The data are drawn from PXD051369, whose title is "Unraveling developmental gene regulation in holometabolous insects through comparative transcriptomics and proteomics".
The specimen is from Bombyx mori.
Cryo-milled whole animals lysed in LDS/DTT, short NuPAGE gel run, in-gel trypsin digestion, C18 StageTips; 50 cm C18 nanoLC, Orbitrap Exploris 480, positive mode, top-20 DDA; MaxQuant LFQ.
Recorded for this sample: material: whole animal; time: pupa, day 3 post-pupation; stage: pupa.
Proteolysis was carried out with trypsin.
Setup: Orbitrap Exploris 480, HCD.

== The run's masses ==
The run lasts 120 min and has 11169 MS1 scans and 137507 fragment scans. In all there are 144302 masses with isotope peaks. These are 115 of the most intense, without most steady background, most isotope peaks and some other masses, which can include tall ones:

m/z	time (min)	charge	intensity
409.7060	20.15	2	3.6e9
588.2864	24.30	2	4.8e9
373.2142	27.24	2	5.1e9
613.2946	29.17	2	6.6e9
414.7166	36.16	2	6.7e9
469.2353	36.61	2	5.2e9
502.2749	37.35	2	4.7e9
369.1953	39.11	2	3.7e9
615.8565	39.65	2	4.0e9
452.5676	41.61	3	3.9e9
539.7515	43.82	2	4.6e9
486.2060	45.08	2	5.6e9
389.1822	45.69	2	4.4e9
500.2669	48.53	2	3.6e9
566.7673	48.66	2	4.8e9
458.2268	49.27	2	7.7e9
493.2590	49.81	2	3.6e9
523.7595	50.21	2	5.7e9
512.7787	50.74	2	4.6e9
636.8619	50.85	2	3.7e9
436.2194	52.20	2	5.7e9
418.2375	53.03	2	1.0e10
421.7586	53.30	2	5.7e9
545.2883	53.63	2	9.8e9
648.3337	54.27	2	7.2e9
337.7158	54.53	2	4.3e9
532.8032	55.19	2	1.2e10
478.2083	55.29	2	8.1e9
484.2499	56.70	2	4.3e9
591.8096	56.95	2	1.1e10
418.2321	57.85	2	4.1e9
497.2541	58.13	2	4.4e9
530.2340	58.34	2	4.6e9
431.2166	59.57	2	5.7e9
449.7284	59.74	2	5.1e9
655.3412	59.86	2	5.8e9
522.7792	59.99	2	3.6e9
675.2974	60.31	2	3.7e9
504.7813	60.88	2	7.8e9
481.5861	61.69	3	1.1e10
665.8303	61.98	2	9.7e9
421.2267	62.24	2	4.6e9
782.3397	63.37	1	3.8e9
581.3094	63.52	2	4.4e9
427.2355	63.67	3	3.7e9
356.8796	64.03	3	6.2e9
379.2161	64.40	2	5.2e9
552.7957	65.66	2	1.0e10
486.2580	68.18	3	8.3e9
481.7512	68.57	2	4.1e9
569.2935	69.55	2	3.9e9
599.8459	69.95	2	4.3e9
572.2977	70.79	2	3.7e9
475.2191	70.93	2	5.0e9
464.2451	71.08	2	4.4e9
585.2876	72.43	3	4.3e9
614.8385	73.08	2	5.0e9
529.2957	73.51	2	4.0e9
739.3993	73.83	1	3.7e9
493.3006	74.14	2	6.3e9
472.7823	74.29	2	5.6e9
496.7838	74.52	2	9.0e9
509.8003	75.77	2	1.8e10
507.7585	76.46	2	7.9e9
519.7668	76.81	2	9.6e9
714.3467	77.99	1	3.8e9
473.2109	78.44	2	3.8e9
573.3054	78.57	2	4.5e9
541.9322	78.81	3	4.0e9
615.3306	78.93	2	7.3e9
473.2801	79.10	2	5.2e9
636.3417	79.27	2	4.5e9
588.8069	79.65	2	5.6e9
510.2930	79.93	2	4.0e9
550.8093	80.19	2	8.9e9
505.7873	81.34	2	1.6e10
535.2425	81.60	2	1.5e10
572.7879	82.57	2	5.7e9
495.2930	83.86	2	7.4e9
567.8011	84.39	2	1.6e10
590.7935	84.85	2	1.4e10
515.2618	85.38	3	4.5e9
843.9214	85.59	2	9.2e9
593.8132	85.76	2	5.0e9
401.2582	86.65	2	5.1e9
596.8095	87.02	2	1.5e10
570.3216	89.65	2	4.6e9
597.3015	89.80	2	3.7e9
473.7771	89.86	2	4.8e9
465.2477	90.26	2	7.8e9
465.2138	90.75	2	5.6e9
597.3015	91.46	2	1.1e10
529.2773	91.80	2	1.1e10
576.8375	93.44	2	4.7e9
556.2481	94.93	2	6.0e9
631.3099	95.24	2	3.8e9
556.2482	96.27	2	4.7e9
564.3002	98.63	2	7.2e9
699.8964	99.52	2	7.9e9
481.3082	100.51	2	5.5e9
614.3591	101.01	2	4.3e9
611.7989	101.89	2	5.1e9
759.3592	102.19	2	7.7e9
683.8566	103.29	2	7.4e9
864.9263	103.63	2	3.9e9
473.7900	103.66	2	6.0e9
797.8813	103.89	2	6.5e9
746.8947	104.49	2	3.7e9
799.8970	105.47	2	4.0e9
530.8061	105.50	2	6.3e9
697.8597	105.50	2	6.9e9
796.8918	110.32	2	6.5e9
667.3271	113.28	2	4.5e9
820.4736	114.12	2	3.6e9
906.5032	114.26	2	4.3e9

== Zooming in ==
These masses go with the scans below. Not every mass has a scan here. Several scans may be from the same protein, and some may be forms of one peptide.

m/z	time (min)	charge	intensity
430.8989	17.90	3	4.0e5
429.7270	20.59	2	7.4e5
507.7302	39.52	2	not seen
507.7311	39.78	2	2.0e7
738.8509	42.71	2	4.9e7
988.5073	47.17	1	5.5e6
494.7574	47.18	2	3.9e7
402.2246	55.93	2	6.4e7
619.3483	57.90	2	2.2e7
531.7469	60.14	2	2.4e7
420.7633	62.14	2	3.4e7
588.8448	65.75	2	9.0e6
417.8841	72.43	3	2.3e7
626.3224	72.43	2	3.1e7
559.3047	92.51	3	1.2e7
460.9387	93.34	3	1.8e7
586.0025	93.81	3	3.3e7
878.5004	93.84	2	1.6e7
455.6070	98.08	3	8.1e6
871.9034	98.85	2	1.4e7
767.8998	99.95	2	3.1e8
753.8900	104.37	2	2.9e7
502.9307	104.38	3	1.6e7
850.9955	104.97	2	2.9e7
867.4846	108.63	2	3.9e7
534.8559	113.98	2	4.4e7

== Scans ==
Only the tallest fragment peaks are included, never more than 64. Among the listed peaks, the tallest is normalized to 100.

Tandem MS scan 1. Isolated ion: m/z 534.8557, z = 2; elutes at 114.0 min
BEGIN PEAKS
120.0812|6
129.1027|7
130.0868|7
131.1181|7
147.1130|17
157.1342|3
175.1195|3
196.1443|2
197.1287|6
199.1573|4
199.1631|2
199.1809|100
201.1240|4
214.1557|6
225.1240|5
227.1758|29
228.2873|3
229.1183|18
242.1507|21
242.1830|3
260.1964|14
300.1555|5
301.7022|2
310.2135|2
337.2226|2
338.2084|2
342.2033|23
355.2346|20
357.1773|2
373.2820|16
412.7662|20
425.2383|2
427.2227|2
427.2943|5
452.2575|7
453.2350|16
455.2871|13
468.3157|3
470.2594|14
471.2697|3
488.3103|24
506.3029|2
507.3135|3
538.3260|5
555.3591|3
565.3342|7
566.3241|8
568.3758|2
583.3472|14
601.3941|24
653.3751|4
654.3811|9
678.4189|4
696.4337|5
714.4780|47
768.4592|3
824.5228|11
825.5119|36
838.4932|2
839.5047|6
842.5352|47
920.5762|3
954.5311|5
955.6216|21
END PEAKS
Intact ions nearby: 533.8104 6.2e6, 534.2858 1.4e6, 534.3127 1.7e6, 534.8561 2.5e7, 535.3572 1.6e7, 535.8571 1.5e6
Peptide candidates:
1. ILQLIDLLK - 0.99
Annotation:
mz,ion
129.1027,y1-H2O
130.0868,y1-NH3
147.1130,y1
199.1809,a2
201.1240,ID-CO internal
214.1557,LQ-CO internal
227.1758,b2
229.1183,ID internal
242.1507,LQ internal
260.1964,y2
337.2226,b3-H2O
338.2084,b3-NH3
342.2033,LID internal
355.2346,b3
373.2820,y3
412.7662,y7-H2O²⁺
455.2871,LIDL internal
468.3157,b4
470.2594,QLID internal
488.3103,y4
601.3941,y5
678.4189,b6-H2O
696.4337,b6
714.4780,y6
824.5228,y7-H2O
825.5119,y7-NH3
842.5352,y7
955.6216,y8

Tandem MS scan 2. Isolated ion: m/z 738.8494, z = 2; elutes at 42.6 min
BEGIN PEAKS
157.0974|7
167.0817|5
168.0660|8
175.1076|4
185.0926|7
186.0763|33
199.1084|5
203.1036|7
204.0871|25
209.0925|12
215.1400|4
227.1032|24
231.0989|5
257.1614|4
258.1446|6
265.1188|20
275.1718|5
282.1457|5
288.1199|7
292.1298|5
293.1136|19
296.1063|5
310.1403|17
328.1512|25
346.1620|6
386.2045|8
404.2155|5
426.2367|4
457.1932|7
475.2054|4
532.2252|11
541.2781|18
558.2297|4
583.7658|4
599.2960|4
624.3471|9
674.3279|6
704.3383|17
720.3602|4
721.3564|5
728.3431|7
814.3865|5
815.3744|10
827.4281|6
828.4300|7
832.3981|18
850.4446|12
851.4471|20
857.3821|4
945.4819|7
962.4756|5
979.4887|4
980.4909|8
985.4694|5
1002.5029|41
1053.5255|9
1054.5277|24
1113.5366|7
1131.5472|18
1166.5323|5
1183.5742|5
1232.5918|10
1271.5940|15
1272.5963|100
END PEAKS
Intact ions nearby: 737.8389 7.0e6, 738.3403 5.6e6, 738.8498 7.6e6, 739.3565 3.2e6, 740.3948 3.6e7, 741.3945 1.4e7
Peptide candidates:
1. (+42.01)-TTTEGIQYHEQK - 0.99
Annotation:
mz,ion
227.1032,b2-H2O
257.1614,y2-H2O
258.1446,y2-NH3
275.1718,y2
288.1199,TEG internal
328.1512,b3-H2O
346.1620,b3
386.2045,y3-H2O
404.2155,y3
457.1932,b4-H2O
475.2054,b4
532.2252,b5
541.2781,y4
558.2297,QYHE internal
704.3383,y5
814.3865,y6-H2O
815.3744,y6-NH3
832.3981,y6
945.4819,y7
985.4694,y8-NH3
1002.5029,y8
1113.5366,y9-H2O
1131.5472,y9
1232.5918,y10

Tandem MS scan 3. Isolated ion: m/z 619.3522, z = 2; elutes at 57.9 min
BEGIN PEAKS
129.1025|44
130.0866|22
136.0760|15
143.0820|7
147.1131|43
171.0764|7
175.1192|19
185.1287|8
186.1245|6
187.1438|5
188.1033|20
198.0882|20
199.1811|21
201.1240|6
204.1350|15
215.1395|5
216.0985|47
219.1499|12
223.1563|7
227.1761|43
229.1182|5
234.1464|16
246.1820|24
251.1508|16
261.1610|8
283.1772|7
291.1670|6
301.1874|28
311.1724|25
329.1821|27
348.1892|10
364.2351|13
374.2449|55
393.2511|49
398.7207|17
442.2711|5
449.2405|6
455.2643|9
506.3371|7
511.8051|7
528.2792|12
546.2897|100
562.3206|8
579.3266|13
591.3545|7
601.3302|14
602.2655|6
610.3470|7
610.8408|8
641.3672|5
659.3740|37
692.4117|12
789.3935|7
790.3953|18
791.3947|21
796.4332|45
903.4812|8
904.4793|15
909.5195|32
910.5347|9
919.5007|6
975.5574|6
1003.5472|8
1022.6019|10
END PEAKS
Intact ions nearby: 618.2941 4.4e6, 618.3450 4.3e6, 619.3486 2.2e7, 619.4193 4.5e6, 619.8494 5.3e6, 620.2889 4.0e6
Peptide candidates:
1. NTIIHLPTGSGK - 0.99
Annotation:
mz,ion
129.1025,y1-H2O
130.0866,y1-NH3
147.1131,y1
186.1245,y2-H2O
187.1438,TI-CO internal
188.1033,a2
198.0882,b2-H2O
199.1811,II-CO internal
204.1350,y2
215.1395,TI internal
216.0985,b2
223.1563,IH-CO internal
227.1761,II internal
251.1508,IH internal
291.1670,y3
301.1874,a3
311.1724,b3-H2O
329.1821,b3
348.1892,y4
364.2351,IIH internal
398.7207,y8²⁺
442.2711,b4
449.2405,y5
455.2643,y9²⁺
511.8051,y10²⁺
528.2792,y6-H2O
546.2897,y6
579.3266,b5
610.3470,prec-H2O²⁺
610.8408,prec-NH3²⁺
641.3672,y7-H2O
659.3740,y7
692.4117,b6
796.4332,y8
909.5195,y9
1022.6019,y10

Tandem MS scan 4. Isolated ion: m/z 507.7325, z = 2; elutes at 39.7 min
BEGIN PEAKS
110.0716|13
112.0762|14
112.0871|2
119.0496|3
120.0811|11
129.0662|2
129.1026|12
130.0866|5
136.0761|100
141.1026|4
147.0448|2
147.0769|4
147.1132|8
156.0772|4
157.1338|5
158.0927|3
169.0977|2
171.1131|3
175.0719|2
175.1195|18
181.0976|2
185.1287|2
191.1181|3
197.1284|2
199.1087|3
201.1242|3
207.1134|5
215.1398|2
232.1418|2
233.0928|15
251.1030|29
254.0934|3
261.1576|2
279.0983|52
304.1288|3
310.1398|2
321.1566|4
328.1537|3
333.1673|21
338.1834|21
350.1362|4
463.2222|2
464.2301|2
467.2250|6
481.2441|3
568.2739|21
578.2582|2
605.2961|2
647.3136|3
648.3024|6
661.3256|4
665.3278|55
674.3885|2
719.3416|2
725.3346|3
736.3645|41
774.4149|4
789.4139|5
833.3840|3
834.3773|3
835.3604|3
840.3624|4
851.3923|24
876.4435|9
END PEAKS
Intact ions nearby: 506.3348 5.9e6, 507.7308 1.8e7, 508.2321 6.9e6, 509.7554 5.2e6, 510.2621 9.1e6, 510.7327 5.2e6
Peptide candidates:
1. YDAPTEYR - 0.99
Annotation:
mz,ion
112.0871,immonium R-NH3
136.0761,immonium Y
141.1026,AP-CO internal
158.0927,y1-NH3
169.0977,AP internal
171.1131,PT-CO internal
175.1195,y1
181.0976,PT-H2O internal
199.1087,PT internal
251.1030,a2
279.0983,b2
310.1398,PTE-H2O internal
321.1566,y2-NH3
328.1537,PTE internal
333.1673,y5²⁺
338.1834,y2
350.1362,b3
467.2250,y3
568.2739,y4
647.3136,y5-H2O
648.3024,y5-NH3
665.3278,y5
719.3416,y6-NH3
736.3645,y6
833.3840,y7-H2O
851.3923,y7

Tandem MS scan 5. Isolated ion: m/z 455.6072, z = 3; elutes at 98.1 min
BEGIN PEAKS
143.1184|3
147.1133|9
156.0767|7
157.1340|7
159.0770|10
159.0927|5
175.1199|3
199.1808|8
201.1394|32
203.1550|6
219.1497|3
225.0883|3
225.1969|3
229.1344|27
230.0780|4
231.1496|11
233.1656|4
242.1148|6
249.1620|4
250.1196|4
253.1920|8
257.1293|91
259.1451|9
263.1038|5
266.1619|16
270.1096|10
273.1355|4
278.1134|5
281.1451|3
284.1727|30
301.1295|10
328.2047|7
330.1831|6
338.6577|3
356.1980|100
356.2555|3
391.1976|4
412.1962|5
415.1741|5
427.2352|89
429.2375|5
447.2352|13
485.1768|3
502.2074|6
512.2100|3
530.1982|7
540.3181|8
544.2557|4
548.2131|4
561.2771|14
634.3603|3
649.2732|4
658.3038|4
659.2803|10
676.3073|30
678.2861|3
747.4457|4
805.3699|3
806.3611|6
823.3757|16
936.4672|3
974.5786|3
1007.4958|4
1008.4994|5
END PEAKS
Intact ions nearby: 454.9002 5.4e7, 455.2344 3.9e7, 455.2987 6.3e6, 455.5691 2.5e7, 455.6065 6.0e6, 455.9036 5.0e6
Peptide candidates:
1. ILYNILMDLKK with an M+1 precursor - 0.45
Annotation:
mz,ion
147.1133,y1
199.1808,a2
634.3603,y5
747.4457,y6
974.5786,y8

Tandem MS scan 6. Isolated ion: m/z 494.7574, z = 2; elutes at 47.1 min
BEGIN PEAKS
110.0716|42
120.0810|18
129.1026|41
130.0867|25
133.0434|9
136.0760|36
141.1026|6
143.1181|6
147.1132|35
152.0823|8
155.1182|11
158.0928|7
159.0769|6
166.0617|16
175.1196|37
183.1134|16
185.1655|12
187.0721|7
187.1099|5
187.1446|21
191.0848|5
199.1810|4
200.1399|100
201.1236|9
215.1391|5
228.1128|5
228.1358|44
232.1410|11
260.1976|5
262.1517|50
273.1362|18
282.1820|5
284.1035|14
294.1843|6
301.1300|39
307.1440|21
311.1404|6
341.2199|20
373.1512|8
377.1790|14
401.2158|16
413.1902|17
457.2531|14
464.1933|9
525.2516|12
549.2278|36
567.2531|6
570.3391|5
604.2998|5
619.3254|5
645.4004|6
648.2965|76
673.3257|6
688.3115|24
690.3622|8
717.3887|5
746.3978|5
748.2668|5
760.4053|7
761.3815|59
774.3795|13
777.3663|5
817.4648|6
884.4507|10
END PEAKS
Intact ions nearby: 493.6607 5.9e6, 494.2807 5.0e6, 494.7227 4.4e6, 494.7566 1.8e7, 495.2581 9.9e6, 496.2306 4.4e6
Peptide candidates:
1. NLIVGDDSR - 0.99
Annotation:
mz,ion
158.0928,y1-NH3
175.1196,y1
200.1399,a2
228.1358,b2
262.1517,y2
341.2199,b3
377.1790,y3
549.2278,y5
648.2965,y6
761.3815,y7

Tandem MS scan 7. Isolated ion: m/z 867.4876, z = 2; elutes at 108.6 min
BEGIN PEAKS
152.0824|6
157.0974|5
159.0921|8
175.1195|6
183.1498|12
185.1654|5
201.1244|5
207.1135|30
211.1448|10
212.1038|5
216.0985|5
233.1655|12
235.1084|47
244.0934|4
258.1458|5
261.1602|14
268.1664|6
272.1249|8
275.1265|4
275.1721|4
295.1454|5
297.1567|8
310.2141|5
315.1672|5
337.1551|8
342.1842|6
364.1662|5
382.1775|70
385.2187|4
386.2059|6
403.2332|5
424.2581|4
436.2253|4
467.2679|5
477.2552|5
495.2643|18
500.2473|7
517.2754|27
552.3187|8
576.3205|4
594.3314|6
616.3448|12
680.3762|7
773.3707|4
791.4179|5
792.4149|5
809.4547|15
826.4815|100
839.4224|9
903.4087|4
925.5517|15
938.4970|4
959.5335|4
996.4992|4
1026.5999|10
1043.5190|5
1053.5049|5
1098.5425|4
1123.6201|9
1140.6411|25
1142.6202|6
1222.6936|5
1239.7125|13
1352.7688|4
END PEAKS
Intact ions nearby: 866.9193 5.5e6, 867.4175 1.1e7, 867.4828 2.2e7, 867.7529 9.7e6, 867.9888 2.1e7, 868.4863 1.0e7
Peptide candidates:
1. SFFLVNTVPLVNQQK - 0.99
Annotation:
mz,ion
183.1498,PL-CO internal
201.1244,TV internal
207.1135,a2
211.1448,PL internal
216.0985,NT internal
233.1655,FL-CO internal
235.1084,b2
258.1458,y2-NH3
261.1602,FL internal
275.1721,y2
295.1454,FF internal
297.1567,VNT-H2O internal
310.2141,VPL internal
315.1672,VNT internal
364.1662,b3-H2O
382.1775,b3
385.2187,y3-H2O
386.2059,y3-NH3
403.2332,y3
424.2581,PLVN internal
467.2679,a4
477.2552,b4-H2O
495.2643,b4
500.2473,y4-NH3
517.2754,y4
552.3187,PLVNQ internal
576.3205,b5-H2O
594.3314,b5
616.3448,y5
680.3762,PLVNQQ internal
791.4179,b7-H2O
809.4547,y7-NH3
826.4815,y7
925.5517,y8
1026.5999,y9
1123.6201,y10-NH3
1140.6411,y10
1222.6936,y11-NH3
1239.7125,y11

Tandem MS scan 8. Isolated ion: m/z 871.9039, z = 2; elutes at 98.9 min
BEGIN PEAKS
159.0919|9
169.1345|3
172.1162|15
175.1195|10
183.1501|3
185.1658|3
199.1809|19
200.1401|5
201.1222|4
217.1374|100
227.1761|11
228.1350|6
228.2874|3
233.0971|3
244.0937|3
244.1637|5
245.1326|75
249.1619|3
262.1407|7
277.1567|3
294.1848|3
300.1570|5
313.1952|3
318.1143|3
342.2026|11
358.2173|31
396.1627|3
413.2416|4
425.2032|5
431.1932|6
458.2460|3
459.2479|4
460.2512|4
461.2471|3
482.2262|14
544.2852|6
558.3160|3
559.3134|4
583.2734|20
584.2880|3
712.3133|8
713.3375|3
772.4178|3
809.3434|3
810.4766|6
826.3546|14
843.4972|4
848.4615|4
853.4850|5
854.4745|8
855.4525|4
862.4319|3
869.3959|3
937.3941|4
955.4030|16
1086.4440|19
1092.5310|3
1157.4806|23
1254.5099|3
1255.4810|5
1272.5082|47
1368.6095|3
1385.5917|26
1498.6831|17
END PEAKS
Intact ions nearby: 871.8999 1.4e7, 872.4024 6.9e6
Peptide candidates:
1. MILLDAMENETGYDK - 0.99
Annotation:
mz,ion
199.1809,IL-CO internal
217.1374,a2
227.1761,IL internal
244.0937,EN internal
245.1326,b2
262.1407,y2
300.1570,LDA internal
318.1143,DAM internal
342.2026,LLD internal
358.2173,b3
413.2416,LLDA internal
425.2032,y3
482.2262,y4
583.2734,y5
712.3133,y6
826.3546,y7
937.3941,y8-H2O
955.4030,y8
1086.4440,y9
1157.4806,y10
1255.4810,y11-NH3
1272.5082,y11
1385.5917,y12
1498.6831,y13

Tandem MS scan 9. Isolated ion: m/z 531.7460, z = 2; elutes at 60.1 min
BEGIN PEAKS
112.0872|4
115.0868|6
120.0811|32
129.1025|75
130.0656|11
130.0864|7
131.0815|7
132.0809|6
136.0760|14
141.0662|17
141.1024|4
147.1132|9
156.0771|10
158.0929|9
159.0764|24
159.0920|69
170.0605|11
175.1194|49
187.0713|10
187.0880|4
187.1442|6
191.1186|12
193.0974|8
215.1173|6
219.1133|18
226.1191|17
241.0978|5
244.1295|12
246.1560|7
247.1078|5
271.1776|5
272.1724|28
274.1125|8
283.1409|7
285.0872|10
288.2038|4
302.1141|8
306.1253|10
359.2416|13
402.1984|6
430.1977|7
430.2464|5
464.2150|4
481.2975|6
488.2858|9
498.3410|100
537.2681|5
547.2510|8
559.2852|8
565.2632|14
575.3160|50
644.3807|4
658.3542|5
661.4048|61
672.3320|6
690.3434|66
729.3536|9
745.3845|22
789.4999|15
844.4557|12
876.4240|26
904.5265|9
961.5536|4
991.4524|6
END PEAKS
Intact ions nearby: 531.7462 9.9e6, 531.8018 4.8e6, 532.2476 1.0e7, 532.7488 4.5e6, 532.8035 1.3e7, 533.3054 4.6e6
Peptide candidates:
1. ADWDSELAR - 0.99
Annotation:
mz,ion
112.0872,immonium R-NH3
158.0929,y1-NH3
159.0764,a2
159.0920,immonium W
175.1194,y1
187.0713,b2
246.1560,y2
359.2416,y3
430.1977,y7-NH3²⁺
488.2858,y4
575.3160,y5
672.3320,y6-H2O
690.3434,y6
876.4240,y7
991.4524,y8

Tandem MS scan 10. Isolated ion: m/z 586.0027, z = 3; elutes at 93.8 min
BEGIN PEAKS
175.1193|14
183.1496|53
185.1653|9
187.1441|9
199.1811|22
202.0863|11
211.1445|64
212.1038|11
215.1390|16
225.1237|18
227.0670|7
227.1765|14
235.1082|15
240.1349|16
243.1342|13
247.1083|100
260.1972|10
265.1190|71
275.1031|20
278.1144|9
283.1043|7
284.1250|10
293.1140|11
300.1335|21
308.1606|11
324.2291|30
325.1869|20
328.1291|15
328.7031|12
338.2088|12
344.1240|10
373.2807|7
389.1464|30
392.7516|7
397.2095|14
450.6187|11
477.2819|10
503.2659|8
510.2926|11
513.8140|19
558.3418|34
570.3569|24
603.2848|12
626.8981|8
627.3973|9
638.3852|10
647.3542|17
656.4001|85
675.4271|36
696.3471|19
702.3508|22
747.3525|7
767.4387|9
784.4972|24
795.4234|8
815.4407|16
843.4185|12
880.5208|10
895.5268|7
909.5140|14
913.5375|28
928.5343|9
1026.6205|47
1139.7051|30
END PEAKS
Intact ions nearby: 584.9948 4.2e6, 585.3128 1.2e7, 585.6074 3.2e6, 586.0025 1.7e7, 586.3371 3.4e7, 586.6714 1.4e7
Peptide candidates:
1. EYNPLILEKPGELLK - 0.99
Annotation:
mz,ion
187.1441,y3²⁺
260.1972,y2
265.1190,a2
275.1031,b2-H2O
284.1250,PGE internal
293.1140,b2
324.2291,PLI internal
325.1869,NPL internal
328.7031,y6²⁺
373.2807,y3
389.1464,b3-H2O
392.7516,y7²⁺
397.2095,PGEL internal
450.6187,y12³⁺
510.2926,PGELL internal
513.8140,y9²⁺
570.3569,y10²⁺
626.8981,y11²⁺
627.3973,y11²⁺ isotope
638.3852,y6-H2O
656.4001,y6
675.4271,y12²⁺
784.4972,y7
895.5268,y8-H2O
913.5375,y8
1026.6205,y9
1139.7051,y10

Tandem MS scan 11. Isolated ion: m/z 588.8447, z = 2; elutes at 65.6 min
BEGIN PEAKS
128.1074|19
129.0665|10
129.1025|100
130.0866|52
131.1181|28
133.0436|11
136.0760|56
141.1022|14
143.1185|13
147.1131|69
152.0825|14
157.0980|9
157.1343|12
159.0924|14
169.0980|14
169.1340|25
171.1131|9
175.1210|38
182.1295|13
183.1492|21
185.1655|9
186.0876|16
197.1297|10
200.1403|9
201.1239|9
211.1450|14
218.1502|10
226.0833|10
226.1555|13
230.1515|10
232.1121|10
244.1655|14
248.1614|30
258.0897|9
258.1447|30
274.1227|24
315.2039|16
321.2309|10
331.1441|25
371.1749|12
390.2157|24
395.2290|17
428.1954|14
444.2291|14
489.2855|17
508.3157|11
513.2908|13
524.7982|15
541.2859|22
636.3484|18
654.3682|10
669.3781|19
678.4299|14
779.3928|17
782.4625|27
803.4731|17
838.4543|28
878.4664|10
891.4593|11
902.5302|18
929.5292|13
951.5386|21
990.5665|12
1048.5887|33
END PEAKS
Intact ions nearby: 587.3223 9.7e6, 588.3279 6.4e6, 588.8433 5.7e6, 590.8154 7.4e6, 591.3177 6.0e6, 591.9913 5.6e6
Peptide candidates:
1. KPLC(+57.02)GIIFTK - 0.99
Annotation:
mz,ion
129.1025,y1-H2O
130.0866,y1-NH3
133.0436,immonium C(cam)
147.1131,y1
226.1555,b2
230.1515,y2-H2O
248.1614,y2
321.2309,b3-H2O
331.1441,LC(+57.02)G internal
371.1749,PLC(+57.02) internal
395.2290,y3
428.1954,PLC(+57.02)G internal
444.2291,LC(+57.02)GI internal
508.3157,y4
524.7982,y9²⁺
541.2859,PLC(+57.02)GI internal
654.3682,PLC(+57.02)GII internal
669.3781,b6
782.4625,b7
838.4543,y7
929.5292,b8
951.5386,y8
1048.5887,y9

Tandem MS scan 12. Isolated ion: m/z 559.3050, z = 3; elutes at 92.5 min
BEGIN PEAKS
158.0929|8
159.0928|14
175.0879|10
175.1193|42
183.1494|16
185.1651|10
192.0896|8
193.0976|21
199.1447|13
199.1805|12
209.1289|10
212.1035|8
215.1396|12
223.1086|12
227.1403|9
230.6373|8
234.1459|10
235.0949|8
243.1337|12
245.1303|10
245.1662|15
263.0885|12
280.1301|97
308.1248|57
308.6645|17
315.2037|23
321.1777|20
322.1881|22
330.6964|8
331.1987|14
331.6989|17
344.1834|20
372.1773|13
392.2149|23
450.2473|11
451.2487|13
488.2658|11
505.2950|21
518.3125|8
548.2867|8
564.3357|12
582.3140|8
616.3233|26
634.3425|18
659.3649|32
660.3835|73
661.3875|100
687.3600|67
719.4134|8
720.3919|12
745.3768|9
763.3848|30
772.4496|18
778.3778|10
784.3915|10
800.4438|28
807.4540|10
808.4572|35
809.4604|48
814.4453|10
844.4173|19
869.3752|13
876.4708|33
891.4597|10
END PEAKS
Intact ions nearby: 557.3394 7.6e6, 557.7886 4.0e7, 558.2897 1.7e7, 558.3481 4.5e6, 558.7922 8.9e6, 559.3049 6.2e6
Peptide candidates:
1. ARPYQAILEEIASSK - 0.99
Annotation:
mz,ion
234.1459,y2
308.6645,b5²⁺
321.1777,y3
344.1834,b6²⁺
372.1773,LEE internal
392.2149,y4
488.2658,b4
505.2950,y5
616.3233,b5
634.3425,y6
659.3649,a6
687.3600,b6
745.3768,y7-H2O
763.3848,y7
772.4496,a7
800.4438,b7
876.4708,y8

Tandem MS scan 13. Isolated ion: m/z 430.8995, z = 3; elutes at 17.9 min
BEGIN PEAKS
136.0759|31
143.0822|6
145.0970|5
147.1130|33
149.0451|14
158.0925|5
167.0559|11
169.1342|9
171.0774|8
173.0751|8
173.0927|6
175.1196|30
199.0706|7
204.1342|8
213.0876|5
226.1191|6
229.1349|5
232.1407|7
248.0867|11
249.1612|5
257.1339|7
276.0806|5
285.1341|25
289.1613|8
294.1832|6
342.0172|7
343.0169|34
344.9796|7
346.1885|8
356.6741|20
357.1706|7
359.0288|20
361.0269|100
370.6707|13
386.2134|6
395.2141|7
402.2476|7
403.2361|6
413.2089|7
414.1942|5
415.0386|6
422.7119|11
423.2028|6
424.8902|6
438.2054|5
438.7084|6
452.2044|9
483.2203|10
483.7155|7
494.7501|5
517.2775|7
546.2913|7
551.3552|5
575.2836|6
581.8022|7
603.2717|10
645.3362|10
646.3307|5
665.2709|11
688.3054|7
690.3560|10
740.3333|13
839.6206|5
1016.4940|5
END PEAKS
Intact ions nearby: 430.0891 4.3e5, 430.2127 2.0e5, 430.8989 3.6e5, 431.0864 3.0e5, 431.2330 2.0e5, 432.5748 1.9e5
Peptide candidates:
1. STREEHYLKK - 0.99
Annotation:
mz,ion
136.0759,immonium Y
147.1130,y1
171.0774,b2-H2O
370.6707,b6²⁺
452.2044,b7²⁺
551.3552,y4
575.2836,a5
603.2717,b5
740.3333,b6

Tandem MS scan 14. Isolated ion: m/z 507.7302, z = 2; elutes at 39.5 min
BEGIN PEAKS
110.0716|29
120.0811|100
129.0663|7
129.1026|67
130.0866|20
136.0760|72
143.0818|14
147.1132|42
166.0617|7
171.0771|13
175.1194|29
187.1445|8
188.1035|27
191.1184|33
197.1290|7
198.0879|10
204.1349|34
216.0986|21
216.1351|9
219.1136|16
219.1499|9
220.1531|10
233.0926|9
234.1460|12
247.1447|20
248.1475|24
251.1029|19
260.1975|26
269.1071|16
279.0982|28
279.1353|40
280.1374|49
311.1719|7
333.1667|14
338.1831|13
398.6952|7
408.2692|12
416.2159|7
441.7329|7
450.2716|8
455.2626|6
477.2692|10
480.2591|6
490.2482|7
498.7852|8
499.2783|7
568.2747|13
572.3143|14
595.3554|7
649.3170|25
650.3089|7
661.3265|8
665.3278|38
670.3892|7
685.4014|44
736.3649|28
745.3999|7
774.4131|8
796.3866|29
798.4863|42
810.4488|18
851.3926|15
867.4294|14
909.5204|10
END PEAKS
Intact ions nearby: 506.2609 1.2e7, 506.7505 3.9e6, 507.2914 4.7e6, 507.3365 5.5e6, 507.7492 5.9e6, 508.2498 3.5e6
Same precursor as scan 4 and at about the same time. Shared peaks include that scan's b2, y1, y2, y4, y5, y5²⁺, y6 and y7.
Peptide candidates:
1. YDAPTEYR - 0.99
Annotation:
mz,ion
136.0760,immonium Y
175.1194,y1
251.1029,a2
279.0982,b2
333.1667,y5²⁺
338.1831,y2
568.2747,y4
665.3278,y5
736.3649,y6
851.3926,y7

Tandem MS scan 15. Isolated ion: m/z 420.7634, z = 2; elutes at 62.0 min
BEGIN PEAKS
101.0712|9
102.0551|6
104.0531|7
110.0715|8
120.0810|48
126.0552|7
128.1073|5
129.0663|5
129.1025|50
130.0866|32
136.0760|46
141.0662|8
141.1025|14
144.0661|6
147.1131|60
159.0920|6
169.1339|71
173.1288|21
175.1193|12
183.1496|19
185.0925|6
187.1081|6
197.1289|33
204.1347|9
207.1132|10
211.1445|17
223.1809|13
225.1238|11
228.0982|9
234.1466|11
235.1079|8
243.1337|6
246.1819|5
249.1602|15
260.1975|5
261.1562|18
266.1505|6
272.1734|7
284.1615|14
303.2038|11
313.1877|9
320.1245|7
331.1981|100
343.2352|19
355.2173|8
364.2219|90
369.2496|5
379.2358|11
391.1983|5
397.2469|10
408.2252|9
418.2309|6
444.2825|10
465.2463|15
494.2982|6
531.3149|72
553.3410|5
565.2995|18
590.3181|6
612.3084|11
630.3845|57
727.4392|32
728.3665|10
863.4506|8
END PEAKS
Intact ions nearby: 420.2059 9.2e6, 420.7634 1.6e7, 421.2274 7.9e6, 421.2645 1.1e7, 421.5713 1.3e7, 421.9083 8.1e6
Peptide candidates:
1. LPVSLPSK - 0.99
Annotation:
mz,ion
129.1025,y1-H2O
130.0866,y1-NH3
147.1131,y1
169.1339,PV-CO internal
183.1496,a2
185.0925,PS internal
187.1081,VS internal
197.1289,PV internal
211.1445,b2
234.1466,y2
266.1505,PVS-H2O internal
284.1615,PVS internal
313.1877,y3-H2O
331.1981,y3
355.2173,y7-H2O²⁺
364.2219,y7²⁺
369.2496,a4
379.2358,b4-H2O
397.2469,b4
444.2825,y4
494.2982,PVSLP internal
531.3149,y5
630.3845,y6
727.4392,y7

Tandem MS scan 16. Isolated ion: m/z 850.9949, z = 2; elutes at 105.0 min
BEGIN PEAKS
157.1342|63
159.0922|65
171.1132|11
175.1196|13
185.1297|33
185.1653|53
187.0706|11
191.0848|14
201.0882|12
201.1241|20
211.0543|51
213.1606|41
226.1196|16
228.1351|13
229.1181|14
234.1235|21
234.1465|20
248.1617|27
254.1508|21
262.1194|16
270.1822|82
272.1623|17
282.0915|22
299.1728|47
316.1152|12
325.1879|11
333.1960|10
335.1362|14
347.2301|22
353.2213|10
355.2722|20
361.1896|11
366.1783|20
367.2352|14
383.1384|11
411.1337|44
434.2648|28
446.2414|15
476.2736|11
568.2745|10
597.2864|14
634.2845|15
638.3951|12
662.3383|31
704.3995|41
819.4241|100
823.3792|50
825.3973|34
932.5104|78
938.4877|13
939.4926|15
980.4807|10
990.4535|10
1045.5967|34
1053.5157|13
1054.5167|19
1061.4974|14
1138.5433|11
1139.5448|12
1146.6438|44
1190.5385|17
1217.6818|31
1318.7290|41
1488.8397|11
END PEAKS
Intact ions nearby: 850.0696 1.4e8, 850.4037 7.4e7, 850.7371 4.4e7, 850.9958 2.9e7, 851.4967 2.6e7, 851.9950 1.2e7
Peptide candidates:
1. VLGLTATLLN(+0.98)GNVSISK - 0.99
Annotation:
mz,ion
185.1653,a2
213.1606,b2
234.1465,y2
254.1508,GLT-H2O internal
270.1822,b3
272.1623,GLT internal
347.2301,y3
434.2648,y4
638.3951,b7-H2O
704.3995,y7
819.4241,y8
932.5104,y9
1045.5967,y10
1146.6438,y11
1217.6818,y12
1318.7290,y13
1488.8397,y15

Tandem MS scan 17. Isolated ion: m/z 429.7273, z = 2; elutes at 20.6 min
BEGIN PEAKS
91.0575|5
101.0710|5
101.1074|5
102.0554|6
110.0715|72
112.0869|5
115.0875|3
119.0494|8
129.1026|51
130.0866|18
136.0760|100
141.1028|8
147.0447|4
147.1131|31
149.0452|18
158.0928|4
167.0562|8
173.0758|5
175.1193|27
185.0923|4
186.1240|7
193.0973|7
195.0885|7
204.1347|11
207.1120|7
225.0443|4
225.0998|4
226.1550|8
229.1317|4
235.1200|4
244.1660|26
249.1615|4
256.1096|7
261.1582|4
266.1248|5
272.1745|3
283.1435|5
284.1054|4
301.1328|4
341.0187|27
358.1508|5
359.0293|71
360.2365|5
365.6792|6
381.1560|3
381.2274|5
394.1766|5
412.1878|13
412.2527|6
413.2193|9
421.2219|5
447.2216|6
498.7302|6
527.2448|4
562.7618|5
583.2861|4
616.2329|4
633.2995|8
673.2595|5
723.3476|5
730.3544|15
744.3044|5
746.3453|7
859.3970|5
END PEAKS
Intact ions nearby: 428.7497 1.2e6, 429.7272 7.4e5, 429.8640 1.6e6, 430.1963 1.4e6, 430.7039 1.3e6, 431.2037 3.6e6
Peptide candidates:
1. KPWGEGGK - 0.99
Annotation:
mz,ion
101.1074,a1
102.0554,immonium E
129.1026,y1-H2O
130.0866,y1-NH3
147.1131,y1
186.1240,y2-H2O
204.1347,y2
226.1550,b2
261.1582,y3
365.6792,y7²⁺
447.2216,y5
633.2995,y6
730.3544,y7

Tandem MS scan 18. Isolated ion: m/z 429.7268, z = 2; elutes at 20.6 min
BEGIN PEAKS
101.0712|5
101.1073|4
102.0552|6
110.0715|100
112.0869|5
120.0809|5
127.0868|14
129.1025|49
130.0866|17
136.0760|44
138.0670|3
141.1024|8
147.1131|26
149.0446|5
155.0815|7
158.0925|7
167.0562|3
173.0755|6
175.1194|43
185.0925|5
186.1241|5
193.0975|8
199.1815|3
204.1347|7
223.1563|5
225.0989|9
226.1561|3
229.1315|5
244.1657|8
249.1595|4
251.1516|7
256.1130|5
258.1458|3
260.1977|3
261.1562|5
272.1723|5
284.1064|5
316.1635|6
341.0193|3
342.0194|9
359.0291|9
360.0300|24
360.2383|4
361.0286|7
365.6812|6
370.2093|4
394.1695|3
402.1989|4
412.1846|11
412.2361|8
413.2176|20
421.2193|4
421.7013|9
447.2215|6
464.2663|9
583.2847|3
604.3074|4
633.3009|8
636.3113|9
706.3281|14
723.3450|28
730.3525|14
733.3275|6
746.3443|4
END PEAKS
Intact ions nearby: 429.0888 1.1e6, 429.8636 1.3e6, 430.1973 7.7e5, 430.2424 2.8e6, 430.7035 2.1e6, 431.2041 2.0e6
The same precursor as scan 17 and at about the same time. Recurring here: that scan's b2, y1, y2, y3, y5, y6, y7 and y7²⁺.
Peptide candidates:
1. KPWGEGGK - 0.99
Annotation:
mz,ion
101.1073,a1
102.0552,immonium E
129.1025,y1-H2O
130.0866,y1-NH3
147.1131,y1
186.1241,y2-H2O
204.1347,y2
226.1561,b2
261.1562,y3
365.6812,y7²⁺
412.2361,b3
421.2193,prec-NH3²⁺
447.2215,y5
633.3009,y6
730.3525,y7

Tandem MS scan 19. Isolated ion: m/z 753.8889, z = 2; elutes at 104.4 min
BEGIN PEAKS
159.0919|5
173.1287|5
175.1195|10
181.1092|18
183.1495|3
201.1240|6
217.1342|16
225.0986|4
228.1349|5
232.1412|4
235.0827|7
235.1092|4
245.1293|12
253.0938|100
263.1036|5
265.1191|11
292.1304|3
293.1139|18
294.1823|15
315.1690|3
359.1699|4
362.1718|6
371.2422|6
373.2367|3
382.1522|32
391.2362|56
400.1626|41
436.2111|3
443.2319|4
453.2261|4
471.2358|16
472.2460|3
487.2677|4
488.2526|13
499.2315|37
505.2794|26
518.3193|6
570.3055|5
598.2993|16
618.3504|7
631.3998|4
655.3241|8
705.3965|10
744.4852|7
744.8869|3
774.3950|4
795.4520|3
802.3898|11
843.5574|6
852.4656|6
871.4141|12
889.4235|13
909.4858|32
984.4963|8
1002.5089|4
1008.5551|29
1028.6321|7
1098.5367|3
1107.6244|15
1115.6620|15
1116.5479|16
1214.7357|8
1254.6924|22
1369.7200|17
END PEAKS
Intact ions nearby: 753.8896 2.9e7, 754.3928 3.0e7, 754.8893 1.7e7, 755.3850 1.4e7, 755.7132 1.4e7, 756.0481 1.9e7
Peptide candidates:
1. HDFVVGFSINPFK - 0.99
Annotation:
mz,ion
173.1287,SI-CO internal
201.1240,SI internal
217.1342,PF-CO internal
225.0986,a2
228.1349,IN internal
235.0827,b2-H2O
235.1092,FS internal
245.1293,PF internal
253.0938,b2
263.1036,DF internal
292.1304,GFS internal
294.1823,y2
315.1690,SIN internal
359.1699,NPF internal
362.1718,DFV internal
382.1522,b3-H2O
391.2362,y3
400.1626,b3
436.2111,b8-H2O²⁺
471.2358,a4
487.2677,y4-H2O
488.2526,y4-NH3
499.2315,b4
505.2794,y4
570.3055,a5
598.2993,b5
655.3241,b6
705.3965,y6
744.8869,prec-H2O²⁺
774.3950,a7
802.3898,b7
852.4656,y7
871.4141,b8-H2O
889.4235,b8
909.4858,y8
984.4963,b9-H2O
1002.5089,b9
1008.5551,y9
1098.5367,b10-H2O
1107.6244,y10
1116.5479,b10
1254.6924,y11
1369.7200,y12

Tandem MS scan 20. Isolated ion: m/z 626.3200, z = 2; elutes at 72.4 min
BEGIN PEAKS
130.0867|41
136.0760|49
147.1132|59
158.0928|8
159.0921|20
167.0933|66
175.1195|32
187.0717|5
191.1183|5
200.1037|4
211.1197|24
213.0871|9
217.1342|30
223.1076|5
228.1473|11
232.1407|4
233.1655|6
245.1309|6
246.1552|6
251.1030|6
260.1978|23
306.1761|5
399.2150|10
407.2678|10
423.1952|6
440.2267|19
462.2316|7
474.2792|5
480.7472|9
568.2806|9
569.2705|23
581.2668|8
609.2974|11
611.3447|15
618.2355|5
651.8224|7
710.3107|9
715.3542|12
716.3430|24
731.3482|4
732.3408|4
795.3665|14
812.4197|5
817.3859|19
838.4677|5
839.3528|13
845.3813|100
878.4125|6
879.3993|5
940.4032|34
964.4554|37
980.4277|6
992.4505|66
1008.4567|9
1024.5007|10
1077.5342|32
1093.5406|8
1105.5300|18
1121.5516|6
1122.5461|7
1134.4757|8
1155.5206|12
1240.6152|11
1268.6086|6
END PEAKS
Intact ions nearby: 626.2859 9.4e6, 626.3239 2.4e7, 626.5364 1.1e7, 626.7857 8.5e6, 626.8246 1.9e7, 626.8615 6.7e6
Peptide candidates:
1. ARPDEFEFLK - 0.99
Annotation:
mz,ion
130.0867,y1-NH3
147.1132,y1
211.1197,b2-NH3
213.0871,PD internal
228.1473,b2
260.1978,y2
407.2678,y3
423.1952,b7²⁺
440.2267,b4
569.2705,b5
716.3430,b6
812.4197,y6
817.3859,a7
845.3813,b7
964.4554,a8
992.4505,b8
1024.5007,y8
1077.5342,a9
1105.5300,b9

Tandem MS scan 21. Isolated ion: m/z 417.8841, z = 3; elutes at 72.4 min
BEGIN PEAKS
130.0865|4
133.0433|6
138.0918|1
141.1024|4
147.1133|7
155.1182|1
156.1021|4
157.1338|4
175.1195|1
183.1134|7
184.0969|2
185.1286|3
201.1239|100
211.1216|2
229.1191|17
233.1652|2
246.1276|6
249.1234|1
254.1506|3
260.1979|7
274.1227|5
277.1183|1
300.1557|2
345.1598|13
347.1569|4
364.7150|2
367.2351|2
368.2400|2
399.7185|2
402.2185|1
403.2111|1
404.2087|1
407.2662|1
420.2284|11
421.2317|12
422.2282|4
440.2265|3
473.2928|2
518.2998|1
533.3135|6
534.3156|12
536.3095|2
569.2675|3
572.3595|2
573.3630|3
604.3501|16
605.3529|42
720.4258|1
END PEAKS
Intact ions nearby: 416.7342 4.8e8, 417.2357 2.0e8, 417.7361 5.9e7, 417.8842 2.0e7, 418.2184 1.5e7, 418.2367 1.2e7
Same neutral mass as scan 20, in a different charge state and at about the same time. The peaks in common include scan 20's b4, b5, y1, y2 and y3.
Peptide candidates:
1. ARPDEFEFLK - 0.90
Annotation:
mz,ion
130.0865,y1-NH3
147.1133,y1
211.1216,b2-NH3
260.1979,y2
407.2662,y3
440.2265,b4
518.2998,y4-H2O
536.3095,y4
569.2675,b5

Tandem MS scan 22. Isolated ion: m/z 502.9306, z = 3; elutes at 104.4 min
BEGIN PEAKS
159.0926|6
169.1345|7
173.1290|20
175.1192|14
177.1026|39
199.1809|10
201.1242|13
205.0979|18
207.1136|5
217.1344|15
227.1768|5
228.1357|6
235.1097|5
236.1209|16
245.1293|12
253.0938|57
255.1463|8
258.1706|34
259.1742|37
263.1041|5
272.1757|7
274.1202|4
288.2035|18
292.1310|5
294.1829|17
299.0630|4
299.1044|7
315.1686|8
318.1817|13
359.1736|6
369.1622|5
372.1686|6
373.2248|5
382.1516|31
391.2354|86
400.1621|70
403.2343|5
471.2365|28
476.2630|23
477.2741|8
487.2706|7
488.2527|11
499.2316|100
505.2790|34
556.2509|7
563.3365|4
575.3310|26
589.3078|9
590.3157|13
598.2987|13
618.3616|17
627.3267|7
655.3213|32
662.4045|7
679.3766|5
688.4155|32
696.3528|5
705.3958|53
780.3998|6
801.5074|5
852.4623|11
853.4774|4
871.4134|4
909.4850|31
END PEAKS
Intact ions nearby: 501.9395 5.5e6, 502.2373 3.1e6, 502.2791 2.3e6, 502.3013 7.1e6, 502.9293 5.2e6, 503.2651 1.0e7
The same neutral mass as scan 19, at another charge and at about the same time. Shared peaks include scan 19's b5, b6, y2, y3, y4, y6, y7 and y8.
Peptide candidates:
1. HDFVVGFSINPFK - 0.99
Annotation:
mz,ion
173.1290,SI-CO internal
201.1242,SI internal
207.1136,FS-CO internal
217.1344,PF-CO internal
228.1357,IN internal
235.1097,FS internal
245.1293,PF internal
253.0938,b2
263.1041,DF internal
274.1202,GFS-H2O internal
292.1310,GFS internal
294.1829,y2
315.1686,SIN internal
359.1736,NPF internal
372.1686,a3
373.2248,y3-H2O
382.1516,b3-H2O
391.2354,y3
400.1621,b3
403.2343,FVVG internal
471.2365,a4
487.2706,y4-H2O
488.2527,y4-NH3
499.2316,b4
505.2790,y4
598.2987,b5
618.3616,y5
627.3267,a6
655.3213,b6
705.3958,y6
852.4623,y7
871.4134,b8-H2O
909.4850,y8
Apparently also in the isolation window: GFILVGFPR, charge 2, m/z 503.30; its peaks: y1 175.1192, b2 205.0979, b3 318.1817, y4 476.2630, y5 575.3310, y6 688.4155

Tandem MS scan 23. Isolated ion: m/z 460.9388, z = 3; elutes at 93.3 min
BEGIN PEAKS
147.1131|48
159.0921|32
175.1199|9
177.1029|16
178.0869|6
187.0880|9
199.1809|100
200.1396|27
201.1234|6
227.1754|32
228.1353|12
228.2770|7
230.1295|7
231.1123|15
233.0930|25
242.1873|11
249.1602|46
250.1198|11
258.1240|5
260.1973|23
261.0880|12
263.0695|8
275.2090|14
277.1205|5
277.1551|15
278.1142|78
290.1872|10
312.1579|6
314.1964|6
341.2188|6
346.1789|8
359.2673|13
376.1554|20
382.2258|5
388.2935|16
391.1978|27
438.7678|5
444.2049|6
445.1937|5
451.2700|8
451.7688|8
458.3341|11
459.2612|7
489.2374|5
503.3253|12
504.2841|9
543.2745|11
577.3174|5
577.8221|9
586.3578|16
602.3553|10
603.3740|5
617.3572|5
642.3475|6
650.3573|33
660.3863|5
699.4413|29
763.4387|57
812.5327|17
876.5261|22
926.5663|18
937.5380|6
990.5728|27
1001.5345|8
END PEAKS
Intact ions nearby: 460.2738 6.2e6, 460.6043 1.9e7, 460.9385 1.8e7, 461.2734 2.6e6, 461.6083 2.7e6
Peptide candidates:
1. ILYNILM(+15.99)DLKK with an M+1 precursor - 0.99
Annotation:
mz,ion
147.1131,y1
199.1809,a2
227.1754,b2
275.2090,y2
341.2188,NIL internal
376.1554,LM(+15.99)D internal
382.2258,y6²⁺
388.2935,y3
391.1978,LYN internal
438.7678,y7²⁺
489.2374,ILM(+15.99)D internal
503.3253,y4
504.2841,b4
577.3174,y9²⁺
577.8221,y9²⁺ isotope
586.3578,y5-CH4SO
617.3572,b5
650.3573,y5
699.4413,y6-CH4SO
763.4387,y6
812.5327,y7-CH4SO
876.5261,y7
926.5663,y8-CH4SO
990.5728,y8

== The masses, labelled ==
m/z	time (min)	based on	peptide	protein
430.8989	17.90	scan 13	STREEHYLKK	Dicer-2
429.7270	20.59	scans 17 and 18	KPWGEGGK	Dicer-2
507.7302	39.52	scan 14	YDAPTEYR	Dicer-2
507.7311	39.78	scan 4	YDAPTEYR	Dicer-2
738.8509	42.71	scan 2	(+42.01)-TTTEGIQYHEQK	Dicer-2
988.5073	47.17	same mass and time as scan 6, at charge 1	NLIVGDDSR	Dicer-2
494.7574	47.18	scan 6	NLIVGDDSR	Dicer-2
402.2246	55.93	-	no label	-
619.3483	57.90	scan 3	NTIIHLPTGSGK	Dicer-2
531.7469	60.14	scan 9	ADWDSELAR	Dicer-2
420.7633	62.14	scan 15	LPVSLPSK	Dicer-2
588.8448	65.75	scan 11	KPLC(+57.02)GIIFTK	Dicer-2
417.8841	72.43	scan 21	ARPDEFEFLK	Dicer-2
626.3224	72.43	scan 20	ARPDEFEFLK	Dicer-2
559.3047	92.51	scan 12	ARPYQAILEEIASSK	Dicer-2
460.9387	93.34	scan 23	ILYNILM(+15.99)DLKK with an M+1 precursor	Dicer-2
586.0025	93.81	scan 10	EYNPLILEKPGELLK	Dicer-2
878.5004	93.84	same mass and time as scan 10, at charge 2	EYNPLILEKPGELLK	Dicer-2
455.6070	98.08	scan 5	ILYNILMDLKK with an M+1 precursor (only a guess)	Dicer-2, if the peptide is right
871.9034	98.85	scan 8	MILLDAMENETGYDK	Dicer-2
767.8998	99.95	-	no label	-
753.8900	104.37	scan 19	HDFVVGFSINPFK	Dicer-2
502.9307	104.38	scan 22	HDFVVGFSINPFK	Dicer-2
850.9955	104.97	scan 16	VLGLTATLLN(+0.98)GNVSISK	Dicer-2
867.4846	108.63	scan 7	SFFLVNTVPLVNQQK	Dicer-2
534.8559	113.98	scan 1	ILQLIDLLK	Dicer-2

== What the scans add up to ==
- Scans 1, 2, 3, 4, 6, 7, 8, 9, 10, 11, 12, 13, 14, 15, 16, 17, 18, 19, 20, 21, 22 and 23: 18 peptides of DICER-2 (Dicer-2, D7UT11). These scans cover residues 2-40, 57-64, 66-80, 107-115, 175-191, 258-265, 345-359, 368-391, 397-406, 413-456, 494-501 and 545-553 of its 1677 residues. Scan 5 may belong here too.